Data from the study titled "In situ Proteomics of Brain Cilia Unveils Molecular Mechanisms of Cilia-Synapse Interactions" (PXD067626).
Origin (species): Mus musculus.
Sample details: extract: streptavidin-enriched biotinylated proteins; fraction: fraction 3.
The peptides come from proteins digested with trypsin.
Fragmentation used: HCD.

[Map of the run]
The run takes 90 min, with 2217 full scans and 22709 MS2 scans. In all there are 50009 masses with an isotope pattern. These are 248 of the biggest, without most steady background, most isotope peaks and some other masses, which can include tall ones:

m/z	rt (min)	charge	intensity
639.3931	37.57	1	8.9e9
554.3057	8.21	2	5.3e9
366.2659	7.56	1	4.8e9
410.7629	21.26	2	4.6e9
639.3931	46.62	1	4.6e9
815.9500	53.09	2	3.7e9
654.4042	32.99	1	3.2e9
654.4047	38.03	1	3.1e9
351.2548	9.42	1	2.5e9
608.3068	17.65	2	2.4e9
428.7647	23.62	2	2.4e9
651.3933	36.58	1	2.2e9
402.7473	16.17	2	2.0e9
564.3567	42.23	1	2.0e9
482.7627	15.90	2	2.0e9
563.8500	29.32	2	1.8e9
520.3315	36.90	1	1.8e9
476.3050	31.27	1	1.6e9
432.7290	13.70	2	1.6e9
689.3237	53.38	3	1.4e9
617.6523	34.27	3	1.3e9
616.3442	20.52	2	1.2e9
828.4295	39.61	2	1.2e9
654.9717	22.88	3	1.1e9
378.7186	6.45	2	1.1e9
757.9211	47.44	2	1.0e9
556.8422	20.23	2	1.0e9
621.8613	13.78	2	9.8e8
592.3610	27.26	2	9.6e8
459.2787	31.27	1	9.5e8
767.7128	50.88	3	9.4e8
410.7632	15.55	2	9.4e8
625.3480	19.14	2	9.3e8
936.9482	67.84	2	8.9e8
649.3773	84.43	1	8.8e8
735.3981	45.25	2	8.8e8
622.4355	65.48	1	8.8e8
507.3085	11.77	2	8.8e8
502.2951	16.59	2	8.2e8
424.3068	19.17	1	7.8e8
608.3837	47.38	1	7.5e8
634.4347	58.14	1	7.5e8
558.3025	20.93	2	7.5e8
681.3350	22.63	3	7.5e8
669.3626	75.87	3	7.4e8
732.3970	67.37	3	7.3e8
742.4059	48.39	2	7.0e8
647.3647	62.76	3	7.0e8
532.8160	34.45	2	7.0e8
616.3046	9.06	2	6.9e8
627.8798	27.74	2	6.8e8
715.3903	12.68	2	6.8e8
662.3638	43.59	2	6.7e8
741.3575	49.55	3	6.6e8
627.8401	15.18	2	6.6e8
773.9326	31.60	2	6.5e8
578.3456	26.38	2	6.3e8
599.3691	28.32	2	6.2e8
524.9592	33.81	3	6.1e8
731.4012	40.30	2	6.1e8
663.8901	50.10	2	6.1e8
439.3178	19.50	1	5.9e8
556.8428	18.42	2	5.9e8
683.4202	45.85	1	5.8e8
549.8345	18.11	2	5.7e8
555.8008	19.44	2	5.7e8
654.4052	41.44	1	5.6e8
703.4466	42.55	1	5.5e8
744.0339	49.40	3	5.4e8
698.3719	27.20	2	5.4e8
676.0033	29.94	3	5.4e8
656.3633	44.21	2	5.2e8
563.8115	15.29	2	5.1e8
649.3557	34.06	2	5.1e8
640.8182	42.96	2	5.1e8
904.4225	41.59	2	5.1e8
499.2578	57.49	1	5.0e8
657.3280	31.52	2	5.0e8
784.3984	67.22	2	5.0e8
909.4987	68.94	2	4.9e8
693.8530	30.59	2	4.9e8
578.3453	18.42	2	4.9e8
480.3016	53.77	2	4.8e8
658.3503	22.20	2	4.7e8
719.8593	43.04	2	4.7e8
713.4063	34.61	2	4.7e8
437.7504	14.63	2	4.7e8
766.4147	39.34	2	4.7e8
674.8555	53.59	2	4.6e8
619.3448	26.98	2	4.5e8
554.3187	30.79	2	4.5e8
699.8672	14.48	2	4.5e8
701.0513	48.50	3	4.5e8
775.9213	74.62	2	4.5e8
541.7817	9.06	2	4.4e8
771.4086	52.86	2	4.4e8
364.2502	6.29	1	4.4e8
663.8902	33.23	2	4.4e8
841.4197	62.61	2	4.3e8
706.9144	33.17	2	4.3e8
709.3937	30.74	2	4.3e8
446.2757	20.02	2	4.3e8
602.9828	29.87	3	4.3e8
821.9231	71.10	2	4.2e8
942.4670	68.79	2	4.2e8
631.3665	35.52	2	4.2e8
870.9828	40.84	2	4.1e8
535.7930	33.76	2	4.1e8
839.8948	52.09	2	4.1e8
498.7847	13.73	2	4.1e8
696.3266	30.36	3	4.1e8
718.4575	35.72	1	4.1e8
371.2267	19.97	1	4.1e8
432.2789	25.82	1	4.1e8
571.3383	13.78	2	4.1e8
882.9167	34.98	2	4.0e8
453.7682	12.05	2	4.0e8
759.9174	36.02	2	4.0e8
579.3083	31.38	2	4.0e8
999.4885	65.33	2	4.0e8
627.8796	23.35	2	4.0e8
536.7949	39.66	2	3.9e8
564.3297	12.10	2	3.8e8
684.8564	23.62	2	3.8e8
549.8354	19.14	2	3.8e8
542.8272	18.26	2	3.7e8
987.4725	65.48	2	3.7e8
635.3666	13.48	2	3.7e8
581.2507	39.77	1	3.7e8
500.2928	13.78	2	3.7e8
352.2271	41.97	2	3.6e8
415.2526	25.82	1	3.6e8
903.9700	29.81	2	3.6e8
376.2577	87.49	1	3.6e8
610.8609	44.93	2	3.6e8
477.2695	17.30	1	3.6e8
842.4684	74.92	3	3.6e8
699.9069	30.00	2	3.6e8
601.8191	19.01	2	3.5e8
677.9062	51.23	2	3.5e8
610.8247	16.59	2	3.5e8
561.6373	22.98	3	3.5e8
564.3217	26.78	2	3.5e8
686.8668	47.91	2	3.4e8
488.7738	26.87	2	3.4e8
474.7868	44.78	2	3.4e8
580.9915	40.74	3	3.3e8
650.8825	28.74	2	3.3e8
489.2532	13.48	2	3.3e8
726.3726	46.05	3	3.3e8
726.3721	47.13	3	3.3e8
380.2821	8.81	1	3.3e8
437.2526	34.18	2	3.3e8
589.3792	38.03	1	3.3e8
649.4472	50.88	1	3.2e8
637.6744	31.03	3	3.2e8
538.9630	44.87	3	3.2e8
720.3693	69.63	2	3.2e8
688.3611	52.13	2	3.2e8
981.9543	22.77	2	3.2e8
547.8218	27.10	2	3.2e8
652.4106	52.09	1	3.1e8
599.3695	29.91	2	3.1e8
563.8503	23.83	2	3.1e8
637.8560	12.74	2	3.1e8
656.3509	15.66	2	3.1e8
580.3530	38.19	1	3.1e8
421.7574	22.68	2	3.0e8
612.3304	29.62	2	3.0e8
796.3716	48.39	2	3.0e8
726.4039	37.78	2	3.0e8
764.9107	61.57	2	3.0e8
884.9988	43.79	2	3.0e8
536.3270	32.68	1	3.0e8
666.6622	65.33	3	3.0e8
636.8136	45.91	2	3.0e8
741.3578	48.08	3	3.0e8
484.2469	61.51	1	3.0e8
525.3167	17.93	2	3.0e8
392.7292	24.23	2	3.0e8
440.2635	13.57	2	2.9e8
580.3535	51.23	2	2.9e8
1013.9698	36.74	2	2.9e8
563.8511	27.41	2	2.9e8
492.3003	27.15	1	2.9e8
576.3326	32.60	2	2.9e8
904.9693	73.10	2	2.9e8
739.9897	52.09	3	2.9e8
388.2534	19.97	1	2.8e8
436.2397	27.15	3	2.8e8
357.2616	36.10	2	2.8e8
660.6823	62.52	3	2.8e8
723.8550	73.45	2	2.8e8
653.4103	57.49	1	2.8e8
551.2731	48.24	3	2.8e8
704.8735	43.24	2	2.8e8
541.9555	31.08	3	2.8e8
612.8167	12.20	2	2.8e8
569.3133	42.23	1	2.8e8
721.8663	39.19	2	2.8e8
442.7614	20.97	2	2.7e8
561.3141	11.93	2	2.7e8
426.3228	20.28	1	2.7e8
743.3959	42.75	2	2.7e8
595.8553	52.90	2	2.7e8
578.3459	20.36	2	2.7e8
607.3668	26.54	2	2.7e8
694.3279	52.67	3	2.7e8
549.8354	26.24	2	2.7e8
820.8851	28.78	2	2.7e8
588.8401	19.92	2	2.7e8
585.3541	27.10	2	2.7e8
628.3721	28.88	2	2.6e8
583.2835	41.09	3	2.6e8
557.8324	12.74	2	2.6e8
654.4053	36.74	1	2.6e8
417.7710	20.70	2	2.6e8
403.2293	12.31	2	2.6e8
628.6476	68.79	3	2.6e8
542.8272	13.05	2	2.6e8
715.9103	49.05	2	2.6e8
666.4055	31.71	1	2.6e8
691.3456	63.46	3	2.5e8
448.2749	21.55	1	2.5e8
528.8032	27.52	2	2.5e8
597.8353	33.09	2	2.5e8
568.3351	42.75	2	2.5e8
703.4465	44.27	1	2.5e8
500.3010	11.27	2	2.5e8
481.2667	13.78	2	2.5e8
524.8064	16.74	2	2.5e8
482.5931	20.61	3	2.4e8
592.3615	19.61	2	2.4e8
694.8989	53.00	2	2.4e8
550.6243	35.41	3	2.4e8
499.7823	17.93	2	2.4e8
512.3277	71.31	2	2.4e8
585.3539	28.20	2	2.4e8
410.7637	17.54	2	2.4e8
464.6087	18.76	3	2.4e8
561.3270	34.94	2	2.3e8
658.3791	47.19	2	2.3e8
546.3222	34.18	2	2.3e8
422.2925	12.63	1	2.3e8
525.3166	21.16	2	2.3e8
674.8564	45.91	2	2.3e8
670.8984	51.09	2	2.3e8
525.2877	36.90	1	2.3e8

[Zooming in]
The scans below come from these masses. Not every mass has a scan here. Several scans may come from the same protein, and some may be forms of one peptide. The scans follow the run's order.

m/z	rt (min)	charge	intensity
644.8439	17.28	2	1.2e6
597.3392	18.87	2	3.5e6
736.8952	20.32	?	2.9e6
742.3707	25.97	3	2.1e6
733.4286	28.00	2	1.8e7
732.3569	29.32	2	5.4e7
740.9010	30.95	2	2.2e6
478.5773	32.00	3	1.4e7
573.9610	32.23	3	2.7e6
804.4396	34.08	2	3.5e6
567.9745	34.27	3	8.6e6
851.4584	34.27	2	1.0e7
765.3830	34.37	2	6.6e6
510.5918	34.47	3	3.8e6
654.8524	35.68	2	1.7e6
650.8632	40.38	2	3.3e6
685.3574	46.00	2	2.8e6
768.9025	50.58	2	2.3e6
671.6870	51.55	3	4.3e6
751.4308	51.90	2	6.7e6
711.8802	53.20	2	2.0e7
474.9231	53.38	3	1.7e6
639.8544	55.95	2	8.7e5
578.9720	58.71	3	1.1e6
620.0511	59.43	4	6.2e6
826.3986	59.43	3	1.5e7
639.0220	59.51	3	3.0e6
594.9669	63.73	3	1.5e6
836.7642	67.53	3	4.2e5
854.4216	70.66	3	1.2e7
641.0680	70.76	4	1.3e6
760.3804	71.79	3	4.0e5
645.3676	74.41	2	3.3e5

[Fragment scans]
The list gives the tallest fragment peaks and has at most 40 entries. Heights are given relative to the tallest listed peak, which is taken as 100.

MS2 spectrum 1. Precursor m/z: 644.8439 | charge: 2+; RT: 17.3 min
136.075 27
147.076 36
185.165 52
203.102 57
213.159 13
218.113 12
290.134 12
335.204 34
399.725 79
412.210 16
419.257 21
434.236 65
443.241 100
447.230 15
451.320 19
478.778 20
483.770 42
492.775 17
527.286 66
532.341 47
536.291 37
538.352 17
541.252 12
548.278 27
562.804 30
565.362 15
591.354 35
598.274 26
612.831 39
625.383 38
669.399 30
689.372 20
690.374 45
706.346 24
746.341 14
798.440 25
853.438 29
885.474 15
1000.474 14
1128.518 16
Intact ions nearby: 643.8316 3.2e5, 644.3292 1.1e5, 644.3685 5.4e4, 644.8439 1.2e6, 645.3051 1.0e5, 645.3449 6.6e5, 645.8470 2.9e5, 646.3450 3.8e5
Best match: (tmtpro)-NIHESVSAQ
Posterior probability: 99%
Fragment annotation: 147.08 (y(1)) | 218.11 (y(2)) | 419.26 (b(1)) | 532.34 (b(2)) | 669.40 (b(3)) | 798.44 (b(4)) | 399.73 (b(4)^2) | 885.47 (b(5)) | 443.24 (b(5)^2) | 492.78 (b(6)^2) | 536.29 (b(7)^2) | 434.24 (b(5)-H2O^2) | 483.77 (b(6)-H2O^2) | 527.29 (b(7)-H2O^2) | 562.80 (b(8)-H2O^2)

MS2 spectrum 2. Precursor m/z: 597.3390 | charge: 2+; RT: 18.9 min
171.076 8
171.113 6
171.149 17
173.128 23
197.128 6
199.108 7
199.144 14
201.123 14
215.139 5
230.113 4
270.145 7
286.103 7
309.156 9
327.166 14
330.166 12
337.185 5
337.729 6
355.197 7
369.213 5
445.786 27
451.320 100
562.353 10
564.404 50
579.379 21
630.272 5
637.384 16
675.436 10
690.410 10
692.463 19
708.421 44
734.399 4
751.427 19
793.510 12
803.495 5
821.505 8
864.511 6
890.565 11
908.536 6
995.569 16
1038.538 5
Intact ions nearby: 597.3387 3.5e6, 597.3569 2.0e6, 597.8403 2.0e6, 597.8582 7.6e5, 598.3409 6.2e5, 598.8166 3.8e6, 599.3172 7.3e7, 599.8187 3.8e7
Best match: STDPTQIK(tmtpro)
Posterior probability: 99%
Fragment annotation: 451.32 (y(1)) | 564.40 (y(2)) | 692.46 (y(3)) | 793.51 (y(4)) | 890.57 (y(5)) | 445.79 (y(5)^2) | 630.27 (b(6)) | 675.44 (y(3)-NH3) | 171.08 (b(2)-H2O) | 286.10 (b(3)-H2O) | 171.11 (internal-PT-CO) | 199.11 (internal-PT) | 230.11 (internal-TQ) | 309.16 (internal-PTQ-H2O) | 327.17 (internal-PTQ)

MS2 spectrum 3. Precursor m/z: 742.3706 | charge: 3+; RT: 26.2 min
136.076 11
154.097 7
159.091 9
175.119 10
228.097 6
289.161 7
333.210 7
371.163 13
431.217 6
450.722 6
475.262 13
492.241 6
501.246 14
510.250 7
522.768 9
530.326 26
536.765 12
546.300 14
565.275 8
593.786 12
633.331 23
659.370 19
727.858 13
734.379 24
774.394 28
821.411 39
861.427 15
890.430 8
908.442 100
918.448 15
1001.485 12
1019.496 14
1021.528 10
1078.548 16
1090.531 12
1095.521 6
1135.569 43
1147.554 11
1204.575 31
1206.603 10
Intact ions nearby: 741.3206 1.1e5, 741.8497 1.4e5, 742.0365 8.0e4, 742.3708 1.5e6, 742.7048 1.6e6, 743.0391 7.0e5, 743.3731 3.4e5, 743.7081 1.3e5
Best match: (tmtpro)-PQEDSGTAGGISSTSASVNR
Posterior probability: 99%
Fragment annotation: 175.12 (y(1)) | 289.16 (y(2)) | 475.26 (y(4)) | 546.30 (y(5)) | 633.33 (y(6)) | 734.38 (y(7)) | 821.41 (y(8)) | 908.44 (y(9)) | 1021.53 (y(10)) | 1078.55 (y(11)) | 1135.57 (y(12)) | 1206.60 (y(13)) | 530.33 (b(2)) | 659.37 (b(3)) | 774.39 (b(4)) | 861.43 (b(5)) | 918.45 (b(6)) | 1019.50 (b(7)) | 1090.53 (b(8)) | 1147.55 (b(9)) | 1204.58 (b(10)) | 890.43 (y(9)-H2O) | 1001.49 (b(7)-H2O)

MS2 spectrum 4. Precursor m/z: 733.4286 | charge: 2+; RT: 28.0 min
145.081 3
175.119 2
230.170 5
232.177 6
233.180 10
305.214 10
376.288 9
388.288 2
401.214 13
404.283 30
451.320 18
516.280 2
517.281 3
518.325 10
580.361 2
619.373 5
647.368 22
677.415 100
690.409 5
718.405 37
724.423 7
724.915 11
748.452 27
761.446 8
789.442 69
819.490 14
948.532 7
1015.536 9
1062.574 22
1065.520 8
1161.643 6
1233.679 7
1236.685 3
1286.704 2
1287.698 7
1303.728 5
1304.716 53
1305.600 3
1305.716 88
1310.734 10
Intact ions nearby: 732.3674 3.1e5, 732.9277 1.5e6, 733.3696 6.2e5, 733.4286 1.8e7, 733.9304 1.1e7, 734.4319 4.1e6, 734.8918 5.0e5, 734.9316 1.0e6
Best match: (tmtpro)-VNEAAPEK(tmtpro)
Posterior probability: 99%
Fragment annotation: 451.32 (y(1)) | 580.36 (y(2)) | 677.42 (y(3)) | 748.45 (y(4)) | 819.49 (y(5)) | 948.53 (y(6)) | 1062.57 (y(7)) | 404.28 (b(1)) | 518.33 (b(2)) | 647.37 (b(3)) | 718.41 (b(4)) | 789.44 (b(5)) | 1015.54 (b(7)) | 376.29 (a(1)) | 619.37 (a(3)) | 690.41 (a(4)) | 761.45 (a(5)) | 724.42 (precursor-H2O^2) | 724.92 (precursor-NH3^2) | 305.21 (tag ion)

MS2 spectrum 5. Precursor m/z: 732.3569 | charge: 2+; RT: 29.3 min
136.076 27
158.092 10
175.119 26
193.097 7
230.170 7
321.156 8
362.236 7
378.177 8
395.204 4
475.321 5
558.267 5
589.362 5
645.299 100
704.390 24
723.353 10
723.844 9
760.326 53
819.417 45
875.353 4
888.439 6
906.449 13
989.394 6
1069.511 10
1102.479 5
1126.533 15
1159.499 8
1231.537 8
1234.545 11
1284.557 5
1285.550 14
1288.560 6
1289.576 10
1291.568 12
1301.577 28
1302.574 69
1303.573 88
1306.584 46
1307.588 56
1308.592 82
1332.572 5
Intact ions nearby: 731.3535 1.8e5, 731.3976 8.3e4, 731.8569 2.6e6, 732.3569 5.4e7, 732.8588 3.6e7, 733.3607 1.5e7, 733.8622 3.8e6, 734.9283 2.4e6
Best match: (tmtpro)-GLNDDSYGYR
Posterior probability: 99%
Fragment annotation: 175.12 (y(1)) | 395.20 (y(3)) | 558.27 (y(4)) | 645.30 (y(5)) | 760.33 (y(6)) | 875.35 (y(7)) | 989.39 (y(8)) | 1102.48 (y(9)) | 362.24 (b(1)) | 475.32 (b(2)) | 589.36 (b(3)) | 704.39 (b(4)) | 819.42 (b(5)) | 906.45 (b(6)) | 1069.51 (b(7)) | 1126.53 (b(8)) | 158.09 (y(1)-NH3) | 321.16 (y(2)-NH3) | 378.18 (y(3)-NH3) | 888.44 (b(6)-H2O) | 723.35 (precursor-H2O^2) | 723.84 (precursor-NH3^2) | 136.08 (imm Y)

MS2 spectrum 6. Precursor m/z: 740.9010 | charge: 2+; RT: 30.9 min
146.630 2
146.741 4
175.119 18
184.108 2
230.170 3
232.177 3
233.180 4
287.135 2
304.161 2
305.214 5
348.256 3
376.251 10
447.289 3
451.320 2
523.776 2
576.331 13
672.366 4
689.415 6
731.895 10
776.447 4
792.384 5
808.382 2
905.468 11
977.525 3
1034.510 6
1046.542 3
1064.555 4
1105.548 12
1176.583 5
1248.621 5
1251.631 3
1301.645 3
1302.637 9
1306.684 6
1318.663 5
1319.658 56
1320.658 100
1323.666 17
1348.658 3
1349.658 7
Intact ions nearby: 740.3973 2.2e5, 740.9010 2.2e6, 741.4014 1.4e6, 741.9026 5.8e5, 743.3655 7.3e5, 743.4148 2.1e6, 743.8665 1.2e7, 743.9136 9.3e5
Best match: (tmtpro)-AAEISSNSLER
Posterior probability: 99%
Fragment annotation: 175.12 (y(1)) | 304.16 (y(2)) | 792.38 (y(7)) | 905.47 (y(8)) | 1034.51 (y(9)) | 1105.55 (y(10)) | 376.25 (b(1)) | 447.29 (b(2)) | 576.33 (b(3)) | 689.42 (b(4)) | 776.45 (b(5)) | 977.53 (b(7)) | 1064.56 (b(8)) | 1306.68 (b(10)) | 287.14 (y(2)-NH3) | 1046.54 (b(8)-H2O) | 348.26 (a(1)) | 731.90 (precursor-H2O^2) | 305.21 (tag ion)

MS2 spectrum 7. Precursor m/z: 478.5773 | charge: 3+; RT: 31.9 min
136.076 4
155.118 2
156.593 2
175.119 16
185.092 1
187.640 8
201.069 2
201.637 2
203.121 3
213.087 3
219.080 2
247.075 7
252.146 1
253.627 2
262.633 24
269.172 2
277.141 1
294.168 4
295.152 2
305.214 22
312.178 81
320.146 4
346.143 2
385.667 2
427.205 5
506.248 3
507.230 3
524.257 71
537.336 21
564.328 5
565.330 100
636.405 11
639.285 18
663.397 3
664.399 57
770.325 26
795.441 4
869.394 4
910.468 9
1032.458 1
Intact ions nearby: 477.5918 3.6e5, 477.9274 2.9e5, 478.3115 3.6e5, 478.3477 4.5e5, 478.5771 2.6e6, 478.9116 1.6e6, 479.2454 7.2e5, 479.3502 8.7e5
Best match: (tmtpro)-PYVMDPDHR
Posterior probability: 99%
Fragment annotation: 175.12 (y(1)) | 312.18 (y(2)) | 156.59 (y(2)^2) | 427.21 (y(3)) | 524.26 (y(4)) | 262.63 (y(4)^2) | 639.29 (y(5)) | 320.15 (y(5)^2) | 770.33 (y(6)) | 385.67 (y(6)^2) | 869.39 (y(7)) | 1032.46 (y(8)) | 565.33 (b(2)) | 664.40 (b(3)) | 795.44 (b(4)) | 910.47 (b(5)) | 294.17 (y(2)-H2O) | 295.15 (y(2)-NH3) | 506.25 (y(4)-H2O) | 507.23 (y(4)-NH3) | 253.63 (y(4)-H2O^2) | 537.34 (a(2)) | 636.41 (a(3)) | 185.09 (internal-DP-CO) | 213.09 (internal-DP) | 219.08 (internal-MD-CO) | 247.08 (internal-MD) | 346.14 (internal-VMD) | 136.08 (imm Y) | 305.21 (tag ion)

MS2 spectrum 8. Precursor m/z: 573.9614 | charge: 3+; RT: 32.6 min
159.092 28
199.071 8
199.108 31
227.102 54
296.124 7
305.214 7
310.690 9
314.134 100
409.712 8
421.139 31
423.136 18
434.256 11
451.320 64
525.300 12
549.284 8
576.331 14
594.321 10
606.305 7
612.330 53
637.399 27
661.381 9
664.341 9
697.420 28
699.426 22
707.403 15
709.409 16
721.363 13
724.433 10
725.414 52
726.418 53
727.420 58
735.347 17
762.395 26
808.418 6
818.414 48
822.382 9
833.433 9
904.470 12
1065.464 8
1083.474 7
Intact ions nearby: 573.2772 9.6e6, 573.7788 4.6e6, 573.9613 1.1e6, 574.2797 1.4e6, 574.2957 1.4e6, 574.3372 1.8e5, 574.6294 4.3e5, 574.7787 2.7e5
Best match: (tmtpro)-EN(deam)GESSSSWK(tmtpro)
Posterior probability: 99%
Fragment annotation: 451.32 (y(1)) | 637.40 (y(2)) | 724.43 (y(3)) | 434.26 (b(1)) | 549.28 (b(2)) | 606.31 (b(3)) | 735.35 (b(4)) | 822.38 (b(5)) | 1083.47 (b(8)) | 310.69 (y(2)-NH3^2) | 707.40 (y(3)-NH3) | 1065.46 (b(8)-H2O) | 159.09 (imm W) | 305.21 (tag ion)

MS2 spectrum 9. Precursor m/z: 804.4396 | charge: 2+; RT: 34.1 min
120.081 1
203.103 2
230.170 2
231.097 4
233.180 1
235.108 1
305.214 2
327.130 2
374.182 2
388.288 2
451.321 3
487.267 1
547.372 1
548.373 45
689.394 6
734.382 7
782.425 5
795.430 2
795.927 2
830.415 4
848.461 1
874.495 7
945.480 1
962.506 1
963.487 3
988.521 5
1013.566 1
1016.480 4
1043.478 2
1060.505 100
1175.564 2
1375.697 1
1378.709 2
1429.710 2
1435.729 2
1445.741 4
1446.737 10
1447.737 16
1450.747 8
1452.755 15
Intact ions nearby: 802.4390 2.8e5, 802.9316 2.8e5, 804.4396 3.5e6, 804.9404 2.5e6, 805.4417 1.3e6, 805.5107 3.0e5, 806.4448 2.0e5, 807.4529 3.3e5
Best match: TEISFRPNDPK(tmtpro)
Posterior probability: 99%
Fragment annotation: 451.32 (y(1)) | 548.37 (y(2)) | 874.50 (y(5)) | 689.39 (y(9)^2) | 231.10 (b(2)) | 734.38 (b(6)) | 945.48 (b(8)) | 1060.51 (b(9)) | 1013.57 (y(6)-NH3) | 1043.48 (b(9)-NH3) | 203.10 (a(2)) | 795.43 (precursor-H2O^2) | 795.93 (precursor-NH3^2) | 235.11 (internal-SF) | 327.13 (internal-PND) | 120.08 (imm F) | 305.21 (tag ion)

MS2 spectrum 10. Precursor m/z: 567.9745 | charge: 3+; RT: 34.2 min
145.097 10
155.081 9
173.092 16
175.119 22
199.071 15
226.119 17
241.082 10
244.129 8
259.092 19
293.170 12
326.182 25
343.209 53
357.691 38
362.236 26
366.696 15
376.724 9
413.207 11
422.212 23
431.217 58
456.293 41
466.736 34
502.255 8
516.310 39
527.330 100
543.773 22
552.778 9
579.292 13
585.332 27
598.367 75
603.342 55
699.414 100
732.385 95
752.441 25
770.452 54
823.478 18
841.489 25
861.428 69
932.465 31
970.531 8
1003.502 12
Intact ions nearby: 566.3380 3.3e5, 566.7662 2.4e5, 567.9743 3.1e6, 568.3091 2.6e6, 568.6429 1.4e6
Best match: (tmtpro)-GPGSEEAATAALPAR
Posterior probability: 99%
Fragment annotation: 175.12 (y(1)) | 343.21 (y(3)) | 456.29 (y(4)) | 527.33 (y(5)) | 598.37 (y(6)) | 699.41 (y(7)) | 770.45 (y(8)) | 841.49 (y(9)) | 970.53 (y(10)) | 362.24 (b(1)) | 516.31 (b(3)) | 603.34 (b(4)) | 732.39 (b(5)) | 861.43 (b(6)) | 932.47 (b(7)) | 1003.50 (b(8)) | 326.18 (y(3)-NH3) | 752.44 (y(8)-H2O) | 376.72 (y(8)-H2O^2) | 823.48 (y(9)-H2O) | 585.33 (b(4)-H2O) | 145.10 (internal-AT-CO) | 155.08 (internal-PG) | 173.09 (internal-AT) | 226.12 (internal-AAT-H2O) | 241.08 (internal-EE-H2O) | 244.13 (internal-AAT) | 259.09 (internal-EE)

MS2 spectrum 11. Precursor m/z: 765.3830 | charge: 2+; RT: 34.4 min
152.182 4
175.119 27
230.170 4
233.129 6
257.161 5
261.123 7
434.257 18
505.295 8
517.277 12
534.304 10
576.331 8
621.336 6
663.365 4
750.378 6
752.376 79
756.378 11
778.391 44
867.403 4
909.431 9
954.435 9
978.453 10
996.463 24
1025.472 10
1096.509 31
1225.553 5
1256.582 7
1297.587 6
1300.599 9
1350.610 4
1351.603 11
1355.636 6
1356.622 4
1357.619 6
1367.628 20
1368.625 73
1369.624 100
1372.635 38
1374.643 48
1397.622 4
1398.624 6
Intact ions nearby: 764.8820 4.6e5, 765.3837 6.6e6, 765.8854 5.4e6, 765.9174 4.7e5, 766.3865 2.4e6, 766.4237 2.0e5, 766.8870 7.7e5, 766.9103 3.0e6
Best match: (tmtpro)-EAASDMSPYVR
Posterior probability: 99%
Fragment annotation: 175.12 (y(1)) | 534.30 (y(4)) | 621.34 (y(5)) | 752.38 (y(6)) | 867.40 (y(7)) | 954.44 (y(8)) | 1025.47 (y(9)) | 1096.51 (y(10)) | 434.26 (b(1)) | 505.30 (b(2)) | 576.33 (b(3)) | 663.37 (b(4)) | 778.39 (b(5)) | 909.43 (b(6)) | 996.46 (b(7)) | 1256.58 (b(9)) | 1355.64 (b(10)) | 257.16 (y(2)-NH3) | 517.28 (y(4)-NH3) | 978.45 (b(7)-H2O) | 756.38 (precursor-H2O^2) | 233.13 (internal-PY-CO) | 261.12 (internal-PY)

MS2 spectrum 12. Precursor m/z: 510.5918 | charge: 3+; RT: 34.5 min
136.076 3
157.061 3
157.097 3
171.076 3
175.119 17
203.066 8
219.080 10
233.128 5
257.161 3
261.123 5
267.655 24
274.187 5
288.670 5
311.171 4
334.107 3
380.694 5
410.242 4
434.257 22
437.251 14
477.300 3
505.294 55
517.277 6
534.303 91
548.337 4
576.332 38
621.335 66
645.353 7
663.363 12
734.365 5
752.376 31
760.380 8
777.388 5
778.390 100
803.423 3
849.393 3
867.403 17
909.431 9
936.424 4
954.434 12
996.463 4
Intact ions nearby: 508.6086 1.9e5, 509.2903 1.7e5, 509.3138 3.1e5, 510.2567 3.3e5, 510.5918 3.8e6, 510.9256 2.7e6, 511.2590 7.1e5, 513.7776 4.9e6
Same neutral mass as scan 11, at another charge and at about the same time. Shared peaks include that scan's b(6), b(7), y(1), y(4), y(5), y(6), y(7) and y(8).
Best match: (tmtpro)-EAASDMSPYVR
Posterior probability: 99%
Fragment annotation: 175.12 (y(1)) | 274.19 (y(2)) | 437.25 (y(3)) | 534.30 (y(4)) | 267.66 (y(4)^2) | 621.34 (y(5)) | 311.17 (y(5)^2) | 752.38 (y(6)) | 867.40 (y(7)) | 954.43 (y(8)) | 434.26 (b(1)) | 505.29 (b(2)) | 576.33 (b(3)) | 663.36 (b(4)) | 778.39 (b(5)) | 909.43 (b(6)) | 996.46 (b(7)) | 257.16 (y(2)-NH3) | 517.28 (y(4)-NH3) | 734.37 (y(6)-H2O) | 849.39 (y(7)-H2O) | 936.42 (y(8)-H2O) | 645.35 (b(4)-H2O) | 760.38 (b(5)-H2O) | 477.30 (a(2)) | 548.34 (a(3)) | 203.07 (internal-SD) | 219.08 (internal-MS) | 233.13 (internal-PY-CO) | 261.12 (internal-PY) | 334.11 (internal-SDM) | 136.08 (imm Y)

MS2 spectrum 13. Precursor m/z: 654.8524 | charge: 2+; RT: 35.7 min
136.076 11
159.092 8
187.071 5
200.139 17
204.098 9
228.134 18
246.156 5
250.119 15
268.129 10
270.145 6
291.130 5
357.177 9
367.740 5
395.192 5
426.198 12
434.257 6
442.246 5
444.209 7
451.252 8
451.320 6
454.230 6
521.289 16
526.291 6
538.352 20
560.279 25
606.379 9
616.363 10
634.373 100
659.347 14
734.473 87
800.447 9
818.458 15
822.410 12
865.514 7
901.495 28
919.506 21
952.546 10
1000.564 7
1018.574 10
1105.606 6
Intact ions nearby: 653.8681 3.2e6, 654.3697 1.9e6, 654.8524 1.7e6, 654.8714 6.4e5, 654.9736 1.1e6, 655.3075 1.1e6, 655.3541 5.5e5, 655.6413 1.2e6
Best match: (tmtpro)-ESLPSTVSAN
Posterior probability: 99%
Fragment annotation: 204.10 (y(2)) | 291.13 (y(3)) | 434.26 (b(1)) | 521.29 (b(2)) | 634.37 (b(3)) | 818.46 (b(5)) | 919.51 (b(6)) | 1018.57 (b(7)) | 1105.61 (b(8)) | 187.07 (y(2)-NH3) | 616.36 (b(3)-H2O) | 800.45 (b(5)-H2O) | 901.50 (b(6)-H2O) | 1000.56 (b(7)-H2O) | 606.38 (a(3))

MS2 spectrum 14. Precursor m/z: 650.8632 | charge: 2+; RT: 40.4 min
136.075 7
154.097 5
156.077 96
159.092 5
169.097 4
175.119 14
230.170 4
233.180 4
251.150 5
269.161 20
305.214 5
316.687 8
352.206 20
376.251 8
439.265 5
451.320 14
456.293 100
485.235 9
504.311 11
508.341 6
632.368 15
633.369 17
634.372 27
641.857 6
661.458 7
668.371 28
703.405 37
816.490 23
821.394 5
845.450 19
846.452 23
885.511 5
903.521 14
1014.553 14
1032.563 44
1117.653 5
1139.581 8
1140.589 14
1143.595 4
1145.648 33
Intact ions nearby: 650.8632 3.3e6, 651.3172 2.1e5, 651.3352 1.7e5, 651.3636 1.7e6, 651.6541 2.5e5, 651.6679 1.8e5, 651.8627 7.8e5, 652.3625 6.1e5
Best match: (tmtpro)-AQQALSELH
Posterior probability: 99%
Fragment annotation: 156.08 (y(1)) | 269.16 (y(2)) | 485.24 (y(4)) | 376.25 (b(1)) | 504.31 (b(2)) | 632.37 (b(3)) | 703.41 (b(4)) | 816.49 (b(5)) | 903.52 (b(6)) | 1032.56 (b(7)) | 1145.65 (b(8)) | 251.15 (y(2)-H2O) | 885.51 (b(6)-H2O) | 1014.55 (b(7)-H2O) | 1117.65 (a(8)) | 641.86 (precursor-H2O^2) | 305.21 (tag ion)

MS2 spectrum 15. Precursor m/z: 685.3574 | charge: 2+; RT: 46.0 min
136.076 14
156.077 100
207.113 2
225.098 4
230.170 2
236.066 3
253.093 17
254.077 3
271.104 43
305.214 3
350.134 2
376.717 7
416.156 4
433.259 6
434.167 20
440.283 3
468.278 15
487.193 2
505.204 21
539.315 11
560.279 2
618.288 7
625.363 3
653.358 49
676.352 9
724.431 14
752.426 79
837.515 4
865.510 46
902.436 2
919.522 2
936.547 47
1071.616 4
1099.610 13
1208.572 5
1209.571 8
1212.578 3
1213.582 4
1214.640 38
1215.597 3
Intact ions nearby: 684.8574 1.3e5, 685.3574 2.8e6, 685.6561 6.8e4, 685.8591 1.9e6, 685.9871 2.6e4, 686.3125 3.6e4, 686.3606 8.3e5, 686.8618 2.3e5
Best match: (tmtpro)-YANVIAYDH
Posterior probability: 99%
Fragment annotation: 156.08 (y(1)) | 271.10 (y(2)) | 434.17 (y(3)) | 505.20 (y(4)) | 618.29 (y(5)) | 902.44 (y(8)) | 468.28 (b(1)) | 539.32 (b(2)) | 653.36 (b(3)) | 752.43 (b(4)) | 865.51 (b(5)) | 936.55 (b(6)) | 1099.61 (b(7)) | 1214.64 (b(8)) | 253.09 (y(2)-H2O) | 416.16 (y(3)-H2O) | 487.19 (y(4)-H2O) | 919.52 (b(6)-NH3) | 440.28 (a(1)) | 625.36 (a(3)) | 724.43 (a(4)) | 837.52 (a(5)) | 1071.62 (a(7)) | 676.35 (precursor-H2O^2) | 350.13 (internal-AYD) | 136.08 (imm Y) | 305.21 (tag ion)

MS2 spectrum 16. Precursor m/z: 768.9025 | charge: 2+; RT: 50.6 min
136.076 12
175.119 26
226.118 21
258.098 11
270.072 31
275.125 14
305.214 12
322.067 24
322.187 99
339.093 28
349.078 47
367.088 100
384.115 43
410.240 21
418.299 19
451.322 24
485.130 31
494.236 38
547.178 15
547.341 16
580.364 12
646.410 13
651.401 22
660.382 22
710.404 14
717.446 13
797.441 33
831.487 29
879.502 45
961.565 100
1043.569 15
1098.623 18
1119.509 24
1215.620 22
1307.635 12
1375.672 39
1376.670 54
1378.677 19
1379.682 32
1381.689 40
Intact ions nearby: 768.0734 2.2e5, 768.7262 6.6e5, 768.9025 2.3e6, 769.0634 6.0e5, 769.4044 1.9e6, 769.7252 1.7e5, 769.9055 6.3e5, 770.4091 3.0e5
Best match: (tmtpro)-IEVANPDGDFR
Posterior probability: 99%
Fragment annotation: 175.12 (y(1)) | 322.19 (y(2)) | 494.24 (y(4)) | 1119.51 (y(10)) | 418.30 (b(1)) | 547.34 (b(2)) | 646.41 (b(3)) | 717.45 (b(4)) | 831.49 (b(5)) | 1043.57 (b(7)) | 1215.62 (b(9)) | 305.21 (tag ion)

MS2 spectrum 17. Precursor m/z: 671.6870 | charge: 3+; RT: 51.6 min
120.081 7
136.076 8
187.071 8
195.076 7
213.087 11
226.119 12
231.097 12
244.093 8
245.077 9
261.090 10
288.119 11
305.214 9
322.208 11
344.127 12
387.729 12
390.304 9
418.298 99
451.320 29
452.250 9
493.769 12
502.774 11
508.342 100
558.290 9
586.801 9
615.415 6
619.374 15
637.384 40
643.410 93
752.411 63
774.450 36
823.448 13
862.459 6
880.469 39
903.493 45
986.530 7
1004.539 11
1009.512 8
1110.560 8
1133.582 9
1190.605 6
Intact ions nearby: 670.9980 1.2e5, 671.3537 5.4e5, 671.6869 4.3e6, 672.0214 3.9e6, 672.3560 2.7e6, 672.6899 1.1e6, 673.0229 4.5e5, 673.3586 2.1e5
Best match: (tmtpro)-LPQMETEGADEGK(tmtpro)
Posterior probability: 99%
Fragment annotation: 451.32 (y(1)) | 508.34 (y(2)) | 637.38 (y(3)) | 752.41 (y(4)) | 823.45 (y(5)) | 880.47 (y(6)) | 1009.51 (y(7)) | 1110.56 (y(8)) | 418.30 (b(1)) | 643.41 (b(3)) | 774.45 (b(4)) | 903.49 (b(5)) | 1004.54 (b(6)) | 1133.58 (b(7)) | 1190.61 (b(8)) | 619.37 (y(3)-H2O) | 862.46 (y(6)-H2O) | 986.53 (b(6)-H2O) | 390.30 (a(1)) | 615.42 (a(3)) | 187.07 (internal-EG) | 213.09 (internal-ET-H2O) | 226.12 (internal-PQ) | 231.10 (internal-ET) | 244.09 (internal-GAD) | 245.08 (internal-DE) | 261.09 (internal-ME) | 288.12 (internal-TEG) | 305.21 (tag ion)

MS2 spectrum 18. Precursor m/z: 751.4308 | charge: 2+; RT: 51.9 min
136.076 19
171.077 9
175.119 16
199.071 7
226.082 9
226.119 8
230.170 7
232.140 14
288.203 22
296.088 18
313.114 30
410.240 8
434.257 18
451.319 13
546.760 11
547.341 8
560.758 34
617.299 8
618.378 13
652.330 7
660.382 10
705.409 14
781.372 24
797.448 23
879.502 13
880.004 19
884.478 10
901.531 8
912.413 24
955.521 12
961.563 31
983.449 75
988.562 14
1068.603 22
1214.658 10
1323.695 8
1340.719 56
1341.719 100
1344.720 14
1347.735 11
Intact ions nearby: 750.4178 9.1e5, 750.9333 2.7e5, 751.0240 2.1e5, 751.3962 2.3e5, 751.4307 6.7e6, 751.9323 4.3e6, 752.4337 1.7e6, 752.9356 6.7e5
Best match: (tmtpro)-ELASPVSPELR
Posterior probability: 99%
Fragment annotation: 175.12 (y(1)) | 288.20 (y(2)) | 797.45 (y(7)) | 884.48 (y(8)) | 955.52 (y(9)) | 1068.60 (y(10)) | 434.26 (b(1)) | 547.34 (b(2)) | 618.38 (b(3)) | 705.41 (b(4)) | 901.53 (b(6)) | 988.56 (b(7)) | 1214.66 (b(9))

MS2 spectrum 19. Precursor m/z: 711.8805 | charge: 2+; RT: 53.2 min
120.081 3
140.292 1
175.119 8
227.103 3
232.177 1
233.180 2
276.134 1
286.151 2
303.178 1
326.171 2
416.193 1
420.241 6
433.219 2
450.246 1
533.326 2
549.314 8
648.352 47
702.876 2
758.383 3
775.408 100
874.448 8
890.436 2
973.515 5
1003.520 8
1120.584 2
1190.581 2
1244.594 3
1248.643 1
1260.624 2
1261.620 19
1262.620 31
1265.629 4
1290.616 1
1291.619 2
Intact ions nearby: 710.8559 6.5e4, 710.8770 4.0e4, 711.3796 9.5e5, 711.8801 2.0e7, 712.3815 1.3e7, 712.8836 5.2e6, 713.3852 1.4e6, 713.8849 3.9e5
Best match: (tmtpro)-DLDPEVFQR
Posterior probability: 99%
Fragment annotation: 175.12 (y(1)) | 303.18 (y(2)) | 450.25 (y(3)) | 549.31 (y(4)) | 775.41 (y(6)) | 890.44 (y(7)) | 1003.52 (y(8)) | 420.24 (b(1)) | 533.33 (b(2)) | 648.35 (b(3)) | 874.45 (b(5)) | 973.52 (b(6)) | 1120.58 (b(7)) | 1248.64 (b(8)) | 286.15 (y(2)-NH3) | 433.22 (y(3)-NH3) | 758.38 (y(6)-NH3) | 702.88 (precursor-H2O^2) | 227.10 (internal-PE) | 276.13 (internal-FQ) | 326.17 (internal-LDP) | 120.08 (imm F)

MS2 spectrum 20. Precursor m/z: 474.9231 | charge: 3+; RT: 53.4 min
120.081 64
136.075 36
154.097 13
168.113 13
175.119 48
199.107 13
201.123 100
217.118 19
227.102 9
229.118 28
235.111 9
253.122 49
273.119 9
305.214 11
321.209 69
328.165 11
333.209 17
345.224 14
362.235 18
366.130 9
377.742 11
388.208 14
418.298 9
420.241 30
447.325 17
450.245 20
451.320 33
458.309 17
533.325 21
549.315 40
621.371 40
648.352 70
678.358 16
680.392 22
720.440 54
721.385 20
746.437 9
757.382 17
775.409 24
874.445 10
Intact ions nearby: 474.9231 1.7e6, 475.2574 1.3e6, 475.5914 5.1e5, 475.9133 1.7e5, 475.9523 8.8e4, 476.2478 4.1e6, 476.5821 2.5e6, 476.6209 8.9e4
The same neutral mass as scan 19, in a different charge state and at about the same time. Shared peaks include that scan's b(1), b(2), b(3), b(5), y(1), y(3), y(4) and y(6).
Best match: (tmtpro)-DLDPEVFQR
Posterior probability: 99%
Fragment annotation: 175.12 (y(1)) | 450.25 (y(3)) | 549.32 (y(4)) | 678.36 (y(5)) | 775.41 (y(6)) | 388.21 (y(6)^2) | 420.24 (b(1)) | 533.33 (b(2)) | 648.35 (b(3)) | 874.45 (b(5)) | 120.08 (imm F) | 305.21 (tag ion)

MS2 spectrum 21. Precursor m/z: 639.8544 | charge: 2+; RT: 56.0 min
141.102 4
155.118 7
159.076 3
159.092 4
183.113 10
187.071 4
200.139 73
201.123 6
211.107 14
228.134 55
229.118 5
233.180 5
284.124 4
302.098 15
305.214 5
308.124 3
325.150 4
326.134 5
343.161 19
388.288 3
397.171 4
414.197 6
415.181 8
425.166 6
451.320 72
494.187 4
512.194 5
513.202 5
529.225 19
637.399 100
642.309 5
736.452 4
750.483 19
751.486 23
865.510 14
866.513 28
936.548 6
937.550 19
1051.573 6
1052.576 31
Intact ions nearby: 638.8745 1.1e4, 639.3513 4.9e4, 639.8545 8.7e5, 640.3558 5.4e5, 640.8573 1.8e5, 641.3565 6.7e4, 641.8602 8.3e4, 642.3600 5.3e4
Best match: NLDADIWK(tmtpro)
Posterior probability: 99%
Fragment annotation: 451.32 (y(1)) | 637.40 (y(2)) | 750.48 (y(3)) | 865.51 (y(4)) | 936.55 (y(5)) | 1051.57 (y(6)) | 228.13 (b(2)) | 343.16 (b(3)) | 414.20 (b(4)) | 529.23 (b(5)) | 642.31 (b(6)) | 211.11 (b(2)-NH3) | 325.15 (b(3)-H2O) | 326.13 (b(3)-NH3) | 397.17 (b(4)-NH3) | 512.19 (b(5)-NH3) | 200.14 (a(2)) | 159.08 (internal-DA-CO) | 187.07 (internal-DA) | 201.12 (internal-LD-CO) | 229.12 (internal-LD) | 302.10 (internal-DAD) | 415.18 (internal-LDAD) | 159.09 (imm W) | 305.21 (tag ion)

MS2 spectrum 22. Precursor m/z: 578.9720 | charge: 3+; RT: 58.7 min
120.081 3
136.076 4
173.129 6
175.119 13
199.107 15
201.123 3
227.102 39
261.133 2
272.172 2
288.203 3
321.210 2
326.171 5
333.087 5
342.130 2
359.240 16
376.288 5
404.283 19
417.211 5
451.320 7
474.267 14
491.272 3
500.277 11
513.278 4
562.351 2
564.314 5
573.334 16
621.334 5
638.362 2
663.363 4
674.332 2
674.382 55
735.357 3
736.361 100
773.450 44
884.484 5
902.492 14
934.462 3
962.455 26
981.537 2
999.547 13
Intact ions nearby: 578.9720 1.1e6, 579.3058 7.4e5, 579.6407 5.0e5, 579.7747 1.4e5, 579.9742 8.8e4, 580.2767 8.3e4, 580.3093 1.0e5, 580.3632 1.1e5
Best match: (tmtpro)-VC(cam)GDPEVTVDALR
Posterior probability: 99%
Fragment annotation: 175.12 (y(1)) | 288.20 (y(2)) | 359.24 (y(3)) | 474.27 (y(4)) | 573.33 (y(5)) | 674.38 (y(6)) | 773.45 (y(7)) | 902.49 (y(8)) | 999.55 (y(9)) | 500.28 (y(9)^2) | 404.28 (b(1)) | 564.31 (b(2)) | 621.33 (b(3)) | 736.36 (b(4)) | 962.46 (b(6)) | 884.48 (y(8)-H2O) | 981.54 (y(9)-H2O) | 491.27 (y(9)-H2O^2) | 376.29 (a(1)) | 934.46 (a(6)) | 173.13 (internal-VT-CO) | 199.11 (internal-PE-CO) | 201.12 (internal-VT) | 227.10 (internal-PE) | 326.17 (internal-PEV) | 333.09 (internal-C(cam)GD) | 342.13 (internal-DPE)

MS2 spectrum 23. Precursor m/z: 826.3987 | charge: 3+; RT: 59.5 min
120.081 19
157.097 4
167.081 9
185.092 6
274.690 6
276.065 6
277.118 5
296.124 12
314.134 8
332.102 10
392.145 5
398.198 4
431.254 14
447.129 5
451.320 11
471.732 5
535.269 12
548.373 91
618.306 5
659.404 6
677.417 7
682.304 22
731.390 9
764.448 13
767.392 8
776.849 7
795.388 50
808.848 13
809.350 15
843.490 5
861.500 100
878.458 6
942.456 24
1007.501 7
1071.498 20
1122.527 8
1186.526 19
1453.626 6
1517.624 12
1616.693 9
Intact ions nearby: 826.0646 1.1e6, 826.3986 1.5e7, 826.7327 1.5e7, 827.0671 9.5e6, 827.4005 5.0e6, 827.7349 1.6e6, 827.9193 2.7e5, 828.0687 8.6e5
Best match: (tmtpro)-DDM(ox)IFEDC(cam)GNVPSEPK(tmtpro)
Posterior probability: 99%
Fragment annotation: 451.32 (y(1)) | 548.37 (y(2)) | 274.69 (y(2)^2) | 677.42 (y(3)) | 764.45 (y(4)) | 861.50 (y(5)) | 431.25 (y(5)^2) | 535.27 (b(2)) | 682.30 (b(3)) | 795.39 (b(4)) | 942.46 (b(5)) | 1071.50 (b(6)) | 1186.53 (b(7)) | 1517.62 (b(10)) | 1616.69 (b(11)) | 659.40 (y(3)-H2O) | 843.49 (y(5)-H2O) | 618.31 (b(3)-CH4SO) | 731.39 (b(4)-CH4SO) | 878.46 (b(5)-CH4SO) | 1007.50 (b(6)-CH4SO) | 1122.53 (b(7)-CH4SO) | 1453.63 (b(10)-CH4SO) | 767.39 (a(4)) | 157.10 (internal-PS-CO) | 167.08 (internal-PS-H2O) | 185.09 (internal-PS) | 276.07 (internal-DC(cam)) | 277.12 (internal-FE) | 296.12 (internal-PSE-H2O) | 314.13 (internal-PSE) | 332.10 (internal-C(cam)GN) | 392.15 (internal-FED) | 447.13 (internal-DC(cam)GN) | 120.08 (imm F)

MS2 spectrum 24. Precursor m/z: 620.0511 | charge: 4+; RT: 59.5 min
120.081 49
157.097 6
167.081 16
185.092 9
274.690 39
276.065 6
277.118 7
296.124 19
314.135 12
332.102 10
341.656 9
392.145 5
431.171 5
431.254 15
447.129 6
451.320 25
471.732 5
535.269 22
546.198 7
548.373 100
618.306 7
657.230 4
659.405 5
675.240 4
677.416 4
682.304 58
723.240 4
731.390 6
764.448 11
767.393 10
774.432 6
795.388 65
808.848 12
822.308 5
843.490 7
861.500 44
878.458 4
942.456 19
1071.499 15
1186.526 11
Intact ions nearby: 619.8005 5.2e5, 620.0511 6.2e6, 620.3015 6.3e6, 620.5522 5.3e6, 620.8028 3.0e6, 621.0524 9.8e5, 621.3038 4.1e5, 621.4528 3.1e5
The same neutral mass as scan 23, in a different charge state and at about the same time. Shared peaks include scan 23's b(7), y(1), y(2), y(2)^2, y(3), y(4), y(5) and y(5)^2.
Best match: (tmtpro)-DDM(ox)IFEDC(cam)GNVPSEPK(tmtpro)
Posterior probability: 99%
Fragment annotation: 451.32 (y(1)) | 548.37 (y(2)) | 274.69 (y(2)^2) | 677.42 (y(3)) | 764.45 (y(4)) | 861.50 (y(5)) | 431.25 (y(5)^2) | 535.27 (b(2)) | 682.30 (b(3)) | 795.39 (b(4)) | 942.46 (b(5)) | 1071.50 (b(6)) | 1186.53 (b(7)) | 659.41 (y(3)-H2O) | 843.49 (y(5)-H2O) | 618.31 (b(3)-CH4SO) | 731.39 (b(4)-CH4SO) | 878.46 (b(5)-CH4SO) | 767.39 (a(4)) | 157.10 (internal-PS-CO) | 167.08 (internal-PS-H2O) | 185.09 (internal-PS) | 276.07 (internal-DC(cam)) | 277.12 (internal-FE) | 296.12 (internal-PSE-H2O) | 314.14 (internal-PSE) | 332.10 (internal-C(cam)GN) | 392.15 (internal-FED) | 431.17 (internal-C(cam)GNV) | 447.13 (internal-DC(cam)GN) | 120.08 (imm F)

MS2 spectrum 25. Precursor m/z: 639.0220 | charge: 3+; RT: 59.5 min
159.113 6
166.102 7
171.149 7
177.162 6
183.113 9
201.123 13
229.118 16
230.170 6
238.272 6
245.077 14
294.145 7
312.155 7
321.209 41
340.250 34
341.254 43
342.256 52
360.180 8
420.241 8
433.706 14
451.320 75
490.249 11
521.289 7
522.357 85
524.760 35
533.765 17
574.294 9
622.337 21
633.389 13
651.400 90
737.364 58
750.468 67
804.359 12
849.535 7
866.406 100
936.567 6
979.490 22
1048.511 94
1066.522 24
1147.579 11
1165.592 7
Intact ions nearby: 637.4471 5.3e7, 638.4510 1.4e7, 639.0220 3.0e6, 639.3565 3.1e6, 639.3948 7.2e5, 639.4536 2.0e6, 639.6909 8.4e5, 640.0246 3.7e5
Best match: (tmtpro)-DTTDELSVVEAK(tmtpro)
Posterior probability: 99%
Fragment annotation: 451.32 (y(1)) | 522.36 (y(2)) | 651.40 (y(3)) | 750.47 (y(4)) | 849.54 (y(5)) | 936.57 (y(6)) | 420.24 (b(1)) | 521.29 (b(2)) | 622.34 (b(3)) | 737.36 (b(4)) | 866.41 (b(5)) | 979.49 (b(6)) | 1066.52 (b(7)) | 1165.59 (b(8)) | 633.39 (y(3)-H2O) | 1048.51 (b(7)-H2O) | 1147.58 (b(8)-H2O) | 183.11 (internal-LS-H2O) | 201.12 (internal-LS) | 229.12 (internal-VE) | 245.08 (internal-DE)

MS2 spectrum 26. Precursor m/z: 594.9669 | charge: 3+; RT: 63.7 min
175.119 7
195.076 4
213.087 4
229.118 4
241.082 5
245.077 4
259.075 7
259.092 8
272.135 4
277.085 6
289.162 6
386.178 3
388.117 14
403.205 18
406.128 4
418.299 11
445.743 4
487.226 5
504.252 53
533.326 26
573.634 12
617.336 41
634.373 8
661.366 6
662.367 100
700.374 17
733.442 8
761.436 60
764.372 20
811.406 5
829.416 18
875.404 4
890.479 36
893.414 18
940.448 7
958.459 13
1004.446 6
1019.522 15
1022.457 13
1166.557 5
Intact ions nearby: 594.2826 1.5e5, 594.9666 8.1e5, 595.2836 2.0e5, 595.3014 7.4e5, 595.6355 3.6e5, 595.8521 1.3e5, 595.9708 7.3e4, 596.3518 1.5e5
Best match: (tmtpro)-IDEVEEM(ox)LTNNR
Posterior probability: 99%
Fragment annotation: 175.12 (y(1)) | 289.16 (y(2)) | 403.21 (y(3)) | 504.25 (y(4)) | 617.34 (y(5)) | 764.37 (y(6)) | 893.41 (y(7)) | 1022.46 (y(8)) | 418.30 (b(1)) | 533.33 (b(2)) | 662.37 (b(3)) | 761.44 (b(4)) | 890.48 (b(5)) | 1019.52 (b(6)) | 1166.56 (b(7)) | 272.14 (y(2)-NH3) | 386.18 (y(3)-NH3) | 487.23 (y(4)-NH3) | 700.37 (y(6)-CH4SO) | 829.42 (y(7)-CH4SO) | 875.40 (y(7)-H2O) | 958.46 (y(8)-CH4SO) | 1004.45 (y(8)-H2O) | 634.37 (a(3)) | 733.44 (a(4)) | 573.63 (precursor-CH4SO^3) | 229.12 (internal-EV) | 241.08 (internal-EE-H2O) | 245.08 (internal-DE) | 259.08 (internal-EM(ox)-H2O) | 259.09 (internal-EE) | 277.09 (internal-EM(ox)) | 388.12 (internal-EEM(ox)-H2O) | 406.13 (internal-EEM(ox))

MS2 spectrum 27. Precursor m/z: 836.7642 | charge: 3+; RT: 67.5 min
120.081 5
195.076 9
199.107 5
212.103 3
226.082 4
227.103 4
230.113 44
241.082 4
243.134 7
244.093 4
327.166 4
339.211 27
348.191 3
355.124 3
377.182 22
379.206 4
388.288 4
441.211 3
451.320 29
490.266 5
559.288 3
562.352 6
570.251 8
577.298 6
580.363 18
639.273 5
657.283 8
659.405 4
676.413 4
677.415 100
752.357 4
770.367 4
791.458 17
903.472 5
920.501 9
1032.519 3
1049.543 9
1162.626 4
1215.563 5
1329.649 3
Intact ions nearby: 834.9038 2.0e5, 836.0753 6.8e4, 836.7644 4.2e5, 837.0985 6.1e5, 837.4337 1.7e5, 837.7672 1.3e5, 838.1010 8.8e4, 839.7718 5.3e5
Best match: TQFLSPTQNESLLEENPEK(tmtpro)
Posterior probability: 99%
Fragment annotation: 451.32 (y(1)) | 580.36 (y(2)) | 677.42 (y(3)) | 339.21 (y(3)^2) | 791.46 (y(4)) | 920.50 (y(5)) | 1049.54 (y(6)) | 1162.63 (y(7)) | 230.11 (b(2)) | 377.18 (b(3)) | 490.27 (b(4)) | 577.30 (b(5)) | 562.35 (y(2)-H2O) | 659.41 (y(3)-H2O) | 1032.52 (y(6)-NH3) | 212.10 (b(2)-H2O) | 559.29 (b(5)-H2O) | 1215.56 (b(11)-H2O) | 199.11 (internal-PT) | 226.08 (internal-NE-H2O) | 227.10 (internal-PE) | 243.13 (internal-LE) | 244.09 (internal-NE) | 327.17 (internal-PTQ) | 348.19 (internal-FLS) | 441.21 (internal-PTQN) | 570.25 (internal-PTQNE) | 657.28 (internal-PTQNES) | 120.08 (imm F)

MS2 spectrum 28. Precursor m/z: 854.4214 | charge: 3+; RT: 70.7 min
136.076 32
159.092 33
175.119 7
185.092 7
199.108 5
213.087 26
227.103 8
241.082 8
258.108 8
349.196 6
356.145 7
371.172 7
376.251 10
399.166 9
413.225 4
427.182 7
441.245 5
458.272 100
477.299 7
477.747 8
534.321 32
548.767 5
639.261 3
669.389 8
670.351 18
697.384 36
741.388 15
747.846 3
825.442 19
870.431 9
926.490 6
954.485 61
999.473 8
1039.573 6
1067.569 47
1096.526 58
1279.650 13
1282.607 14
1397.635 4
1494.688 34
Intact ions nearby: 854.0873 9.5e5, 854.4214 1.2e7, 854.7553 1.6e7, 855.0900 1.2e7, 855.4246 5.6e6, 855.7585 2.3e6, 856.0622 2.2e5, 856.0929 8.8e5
Best match: (tmtpro)-ATGYQELPDWPEEAPDPSVR
Posterior probability: 99%
Fragment annotation: 175.12 (y(1)) | 458.27 (y(4)) | 670.35 (y(6)) | 741.39 (y(7)) | 870.43 (y(8)) | 999.47 (y(9)) | 1096.53 (y(10)) | 548.77 (y(10)^2) | 1282.61 (y(11)) | 1397.64 (y(12)) | 1494.69 (y(13)) | 747.85 (y(13)^2) | 376.25 (b(1)) | 477.30 (b(2)) | 534.32 (b(3)) | 697.38 (b(4)) | 825.44 (b(5)) | 954.49 (b(6)) | 1067.57 (b(7)) | 1279.65 (b(9)) | 441.25 (y(4)-NH3) | 669.39 (a(4)) | 926.49 (a(6)) | 1039.57 (a(7)) | 185.09 (internal-PS) | 199.11 (internal-PE-CO) | 213.09 (internal-PD) | 227.10 (internal-PE) | 258.11 (internal-QE) | 356.15 (internal-PEE) | 399.17 (internal-PDW) | 427.18 (internal-PEEA) | 639.26 (internal-PEEAPD) | 136.08 (imm Y) | 159.09 (imm W)

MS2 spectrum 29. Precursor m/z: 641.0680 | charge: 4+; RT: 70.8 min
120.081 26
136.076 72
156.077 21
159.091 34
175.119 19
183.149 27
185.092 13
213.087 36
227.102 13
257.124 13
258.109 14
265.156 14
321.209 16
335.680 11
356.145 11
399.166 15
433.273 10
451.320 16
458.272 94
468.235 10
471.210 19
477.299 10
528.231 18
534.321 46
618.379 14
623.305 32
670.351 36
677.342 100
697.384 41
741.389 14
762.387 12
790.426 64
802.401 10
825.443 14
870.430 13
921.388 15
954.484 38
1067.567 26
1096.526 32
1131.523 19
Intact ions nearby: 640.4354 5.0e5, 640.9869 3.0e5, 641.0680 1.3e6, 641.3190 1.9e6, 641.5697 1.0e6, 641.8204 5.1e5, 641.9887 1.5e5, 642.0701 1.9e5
Same neutral mass as scan 28, in a different charge state and at about the same time. Recurring here: that scan's b(6), b(7), y(1), y(4), y(6), y(7), y(8) and y(10).
Best match: (tmtpro)-ATGYQELPDWPEEAPDPSVR
Posterior probability: 99%
Fragment annotation: 175.12 (y(1)) | 458.27 (y(4)) | 670.35 (y(6)) | 335.68 (y(6)^2) | 741.39 (y(7)) | 870.43 (y(8)) | 1096.53 (y(10)) | 477.30 (b(2)) | 534.32 (b(3)) | 697.38 (b(4)) | 825.44 (b(5)) | 954.48 (b(6)) | 1067.57 (b(7)) | 185.09 (internal-PS) | 213.09 (internal-PD) | 227.10 (internal-PE) | 258.11 (internal-QE) | 356.15 (internal-PEE) | 399.17 (internal-PDW) | 136.08 (imm Y) | 159.09 (imm W)

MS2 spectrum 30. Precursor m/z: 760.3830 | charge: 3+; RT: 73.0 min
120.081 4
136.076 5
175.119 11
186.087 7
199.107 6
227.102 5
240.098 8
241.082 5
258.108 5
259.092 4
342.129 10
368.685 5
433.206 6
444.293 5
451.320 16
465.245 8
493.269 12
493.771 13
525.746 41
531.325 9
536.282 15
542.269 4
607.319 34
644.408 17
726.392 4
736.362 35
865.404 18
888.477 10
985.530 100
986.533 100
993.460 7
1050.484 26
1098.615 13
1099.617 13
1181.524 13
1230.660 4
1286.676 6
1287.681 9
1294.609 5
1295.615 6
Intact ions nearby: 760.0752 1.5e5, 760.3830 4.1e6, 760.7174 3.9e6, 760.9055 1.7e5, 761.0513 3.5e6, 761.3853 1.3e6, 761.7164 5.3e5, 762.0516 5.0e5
Best match: (tmtpro)-C(cam)AAEEQGMLPEDLSGVIR
Posterior probability: 99%
Fragment annotation: 175.12 (y(1)) | 444.29 (y(4)) | 531.33 (y(5)) | 644.41 (y(6)) | 888.48 (y(8)) | 985.53 (y(9)) | 493.27 (y(9)^2) | 1098.62 (y(10)) | 1286.68 (y(12)) | 465.25 (b(1)) | 536.28 (b(2)) | 607.32 (b(3)) | 736.36 (b(4)) | 865.40 (b(5)) | 993.46 (b(6)) | 1050.48 (b(7)) | 1181.52 (b(8)) | 1294.61 (b(9)) | 186.09 (internal-QG) | 199.11 (internal-PE-CO) | 227.10 (internal-PE) | 240.10 (internal-EQ-H2O) | 241.08 (internal-EE-H2O) | 258.11 (internal-EQ) | 259.09 (internal-EE) | 342.13 (internal-PED) | 493.77 (y(9)^2+i) | 986.53 (y(9)+i) | 1099.62 (y(10)+i) | 1287.68 (y(12)+i) | 1295.62 (b(9)+i)

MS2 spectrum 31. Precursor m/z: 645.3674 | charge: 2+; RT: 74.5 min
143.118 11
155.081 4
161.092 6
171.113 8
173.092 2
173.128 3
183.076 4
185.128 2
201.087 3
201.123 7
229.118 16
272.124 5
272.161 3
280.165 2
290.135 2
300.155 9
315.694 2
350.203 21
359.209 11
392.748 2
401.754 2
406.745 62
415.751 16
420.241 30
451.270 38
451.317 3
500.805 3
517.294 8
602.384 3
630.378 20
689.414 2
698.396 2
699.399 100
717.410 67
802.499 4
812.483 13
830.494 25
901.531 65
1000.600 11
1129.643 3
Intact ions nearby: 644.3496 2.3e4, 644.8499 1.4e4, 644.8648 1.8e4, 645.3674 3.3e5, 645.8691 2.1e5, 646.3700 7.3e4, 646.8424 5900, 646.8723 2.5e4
Best match: (tmtpro)-DPLSIAVEAA
Posterior probability: 99%
Fragment annotation: 161.09 (y(2)) | 290.14 (y(3)) | 420.24 (b(1)) | 517.29 (b(2)) | 630.38 (b(3)) | 717.41 (b(4)) | 830.49 (b(5)) | 901.53 (b(6)) | 1000.60 (b(7)) | 1129.64 (b(8)) | 272.12 (y(3)-H2O) | 699.40 (b(4)-H2O) | 812.48 (b(5)-H2O) | 602.38 (a(3)) | 689.41 (a(4)) | 802.50 (a(5)) | 143.12 (internal-AV-CO) | 171.11 (internal-AV) | 173.09 (internal-EA-CO) | 173.13 (internal-LS-CO) | 183.08 (internal-EA-H2O) | 185.13 (internal-IA) | 201.09 (internal-EA) | 201.12 (internal-LS) | 229.12 (internal-VE) | 272.16 (internal-SIA) | 300.16 (internal-AVE)

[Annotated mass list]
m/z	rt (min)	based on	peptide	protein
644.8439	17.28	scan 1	(tmtpro)-NIHESVSAQ	Camk1d
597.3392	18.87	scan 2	STDPTQIK(tmtpro)	Ap3b2
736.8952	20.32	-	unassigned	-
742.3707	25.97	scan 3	(tmtpro)-PQEDSGTAGGISSTSASVNR	Ubr4
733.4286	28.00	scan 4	(tmtpro)-VNEAAPEK(tmtpro)	Ubr4
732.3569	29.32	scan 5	(tmtpro)-GLNDDSYGYR	Atp1b1
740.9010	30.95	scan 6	(tmtpro)-AAEISSNSLER	Ubr4
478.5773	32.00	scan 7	(tmtpro)-PYVMDPDHR	Ap3b2
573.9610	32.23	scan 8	(tmtpro)-EN(deam)GESSSSWK(tmtpro)	Camk1d
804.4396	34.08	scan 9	TEISFRPNDPK(tmtpro)	Atp1b1
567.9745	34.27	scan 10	(tmtpro)-GPGSEEAATAALPAR	Ap3b2
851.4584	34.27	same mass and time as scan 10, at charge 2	(tmtpro)-GPGSEEAATAALPAR	Ap3b2
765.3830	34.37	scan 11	(tmtpro)-EAASDMSPYVR	Ap3b2
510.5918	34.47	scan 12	(tmtpro)-EAASDMSPYVR	Ap3b2
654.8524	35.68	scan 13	(tmtpro)-ESLPSTVSAN	Acap2
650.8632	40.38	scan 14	(tmtpro)-AQQALSELH	Ubr4
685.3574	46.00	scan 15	(tmtpro)-YANVIAYDH	Ptprd (or a close relative)
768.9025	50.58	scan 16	(tmtpro)-IEVANPDGDFR	Sorl1
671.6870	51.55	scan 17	(tmtpro)-LPQMETEGADEGK(tmtpro)	Ubr4
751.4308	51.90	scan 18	(tmtpro)-ELASPVSPELR	Ubr4
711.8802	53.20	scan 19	(tmtpro)-DLDPEVFQR	Ubr4
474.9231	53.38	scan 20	(tmtpro)-DLDPEVFQR	Ubr4
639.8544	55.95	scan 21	NLDADIWK(tmtpro)	Ubr4
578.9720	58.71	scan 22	(tmtpro)-VC(cam)GDPEVTVDALR	Hectd3
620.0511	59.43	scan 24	(tmtpro)-DDM(ox)IFEDC(cam)GNVPSEPK(tmtpro)	Atp1b1
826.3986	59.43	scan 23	(tmtpro)-DDM(ox)IFEDC(cam)GNVPSEPK(tmtpro)	Atp1b1
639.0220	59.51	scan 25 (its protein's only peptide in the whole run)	(tmtpro)-DTTDELSVVEAK(tmtpro)	Gjc3 (rests on one peptide)
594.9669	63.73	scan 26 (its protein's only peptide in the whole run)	(tmtpro)-IDEVEEM(ox)LTNNR	Ndufs2 (rests on one peptide)
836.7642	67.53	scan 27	TQFLSPTQNESLLEENPEK(tmtpro)	Ap3b2
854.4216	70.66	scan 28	(tmtpro)-ATGYQELPDWPEEAPDPSVR	Ap3b2
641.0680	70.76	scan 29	(tmtpro)-ATGYQELPDWPEEAPDPSVR	Ap3b2
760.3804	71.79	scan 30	(tmtpro)-C(cam)AAEEQGMLPEDLSGVIR	Gnai2
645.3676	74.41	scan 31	(tmtpro)-DPLSIAVEAA	Acap2

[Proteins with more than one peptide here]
- Scans 1 and 8: 2 peptides of Calcium/calmodulin-dependent protein kinase type 1D (Camk1d, Q8BW96). These scans cover residues 4-13 and 288-296 of its 385 residues.
- Scans 2, 7, 10, 11, 12, 27, 28 and 29: 6 peptides of AP-3 complex subunit beta-2 (Ap3b2, Q9JME5). These scans cover residues 152-162, 249-267, 279-293, 295-303, 384-391 and 635-654 of its 1082 residues.
- Scans 3, 4, 6, 14, 17, 18, 19, 20 and 21: 8 peptides of E3 ubiquitin-protein ligase UBR4 (Ubr4, A2AN08). These scans cover residues 175-185, 1325-1335, 1836-1844, 2562-2570, 2594-2606, 3764-3791 and 4701-4708 of its 5180 residues.
- Scans 5, 9, 23 and 24: 3 peptides of Sodium/potassium-transporting ATPase subunit beta-1 (Atp1b1, P14094). These scans cover residues 86-96, 119-134 and 161-170 of its 304 residues.
- Scans 13 and 31: 2 peptides of Arf-GAP with coiled-coil, ANK repeat and PH domain-containing protein 2 (Acap2, Q6ZQK5). These scans cover residues 566-575 and 701-710 of its 770 residues.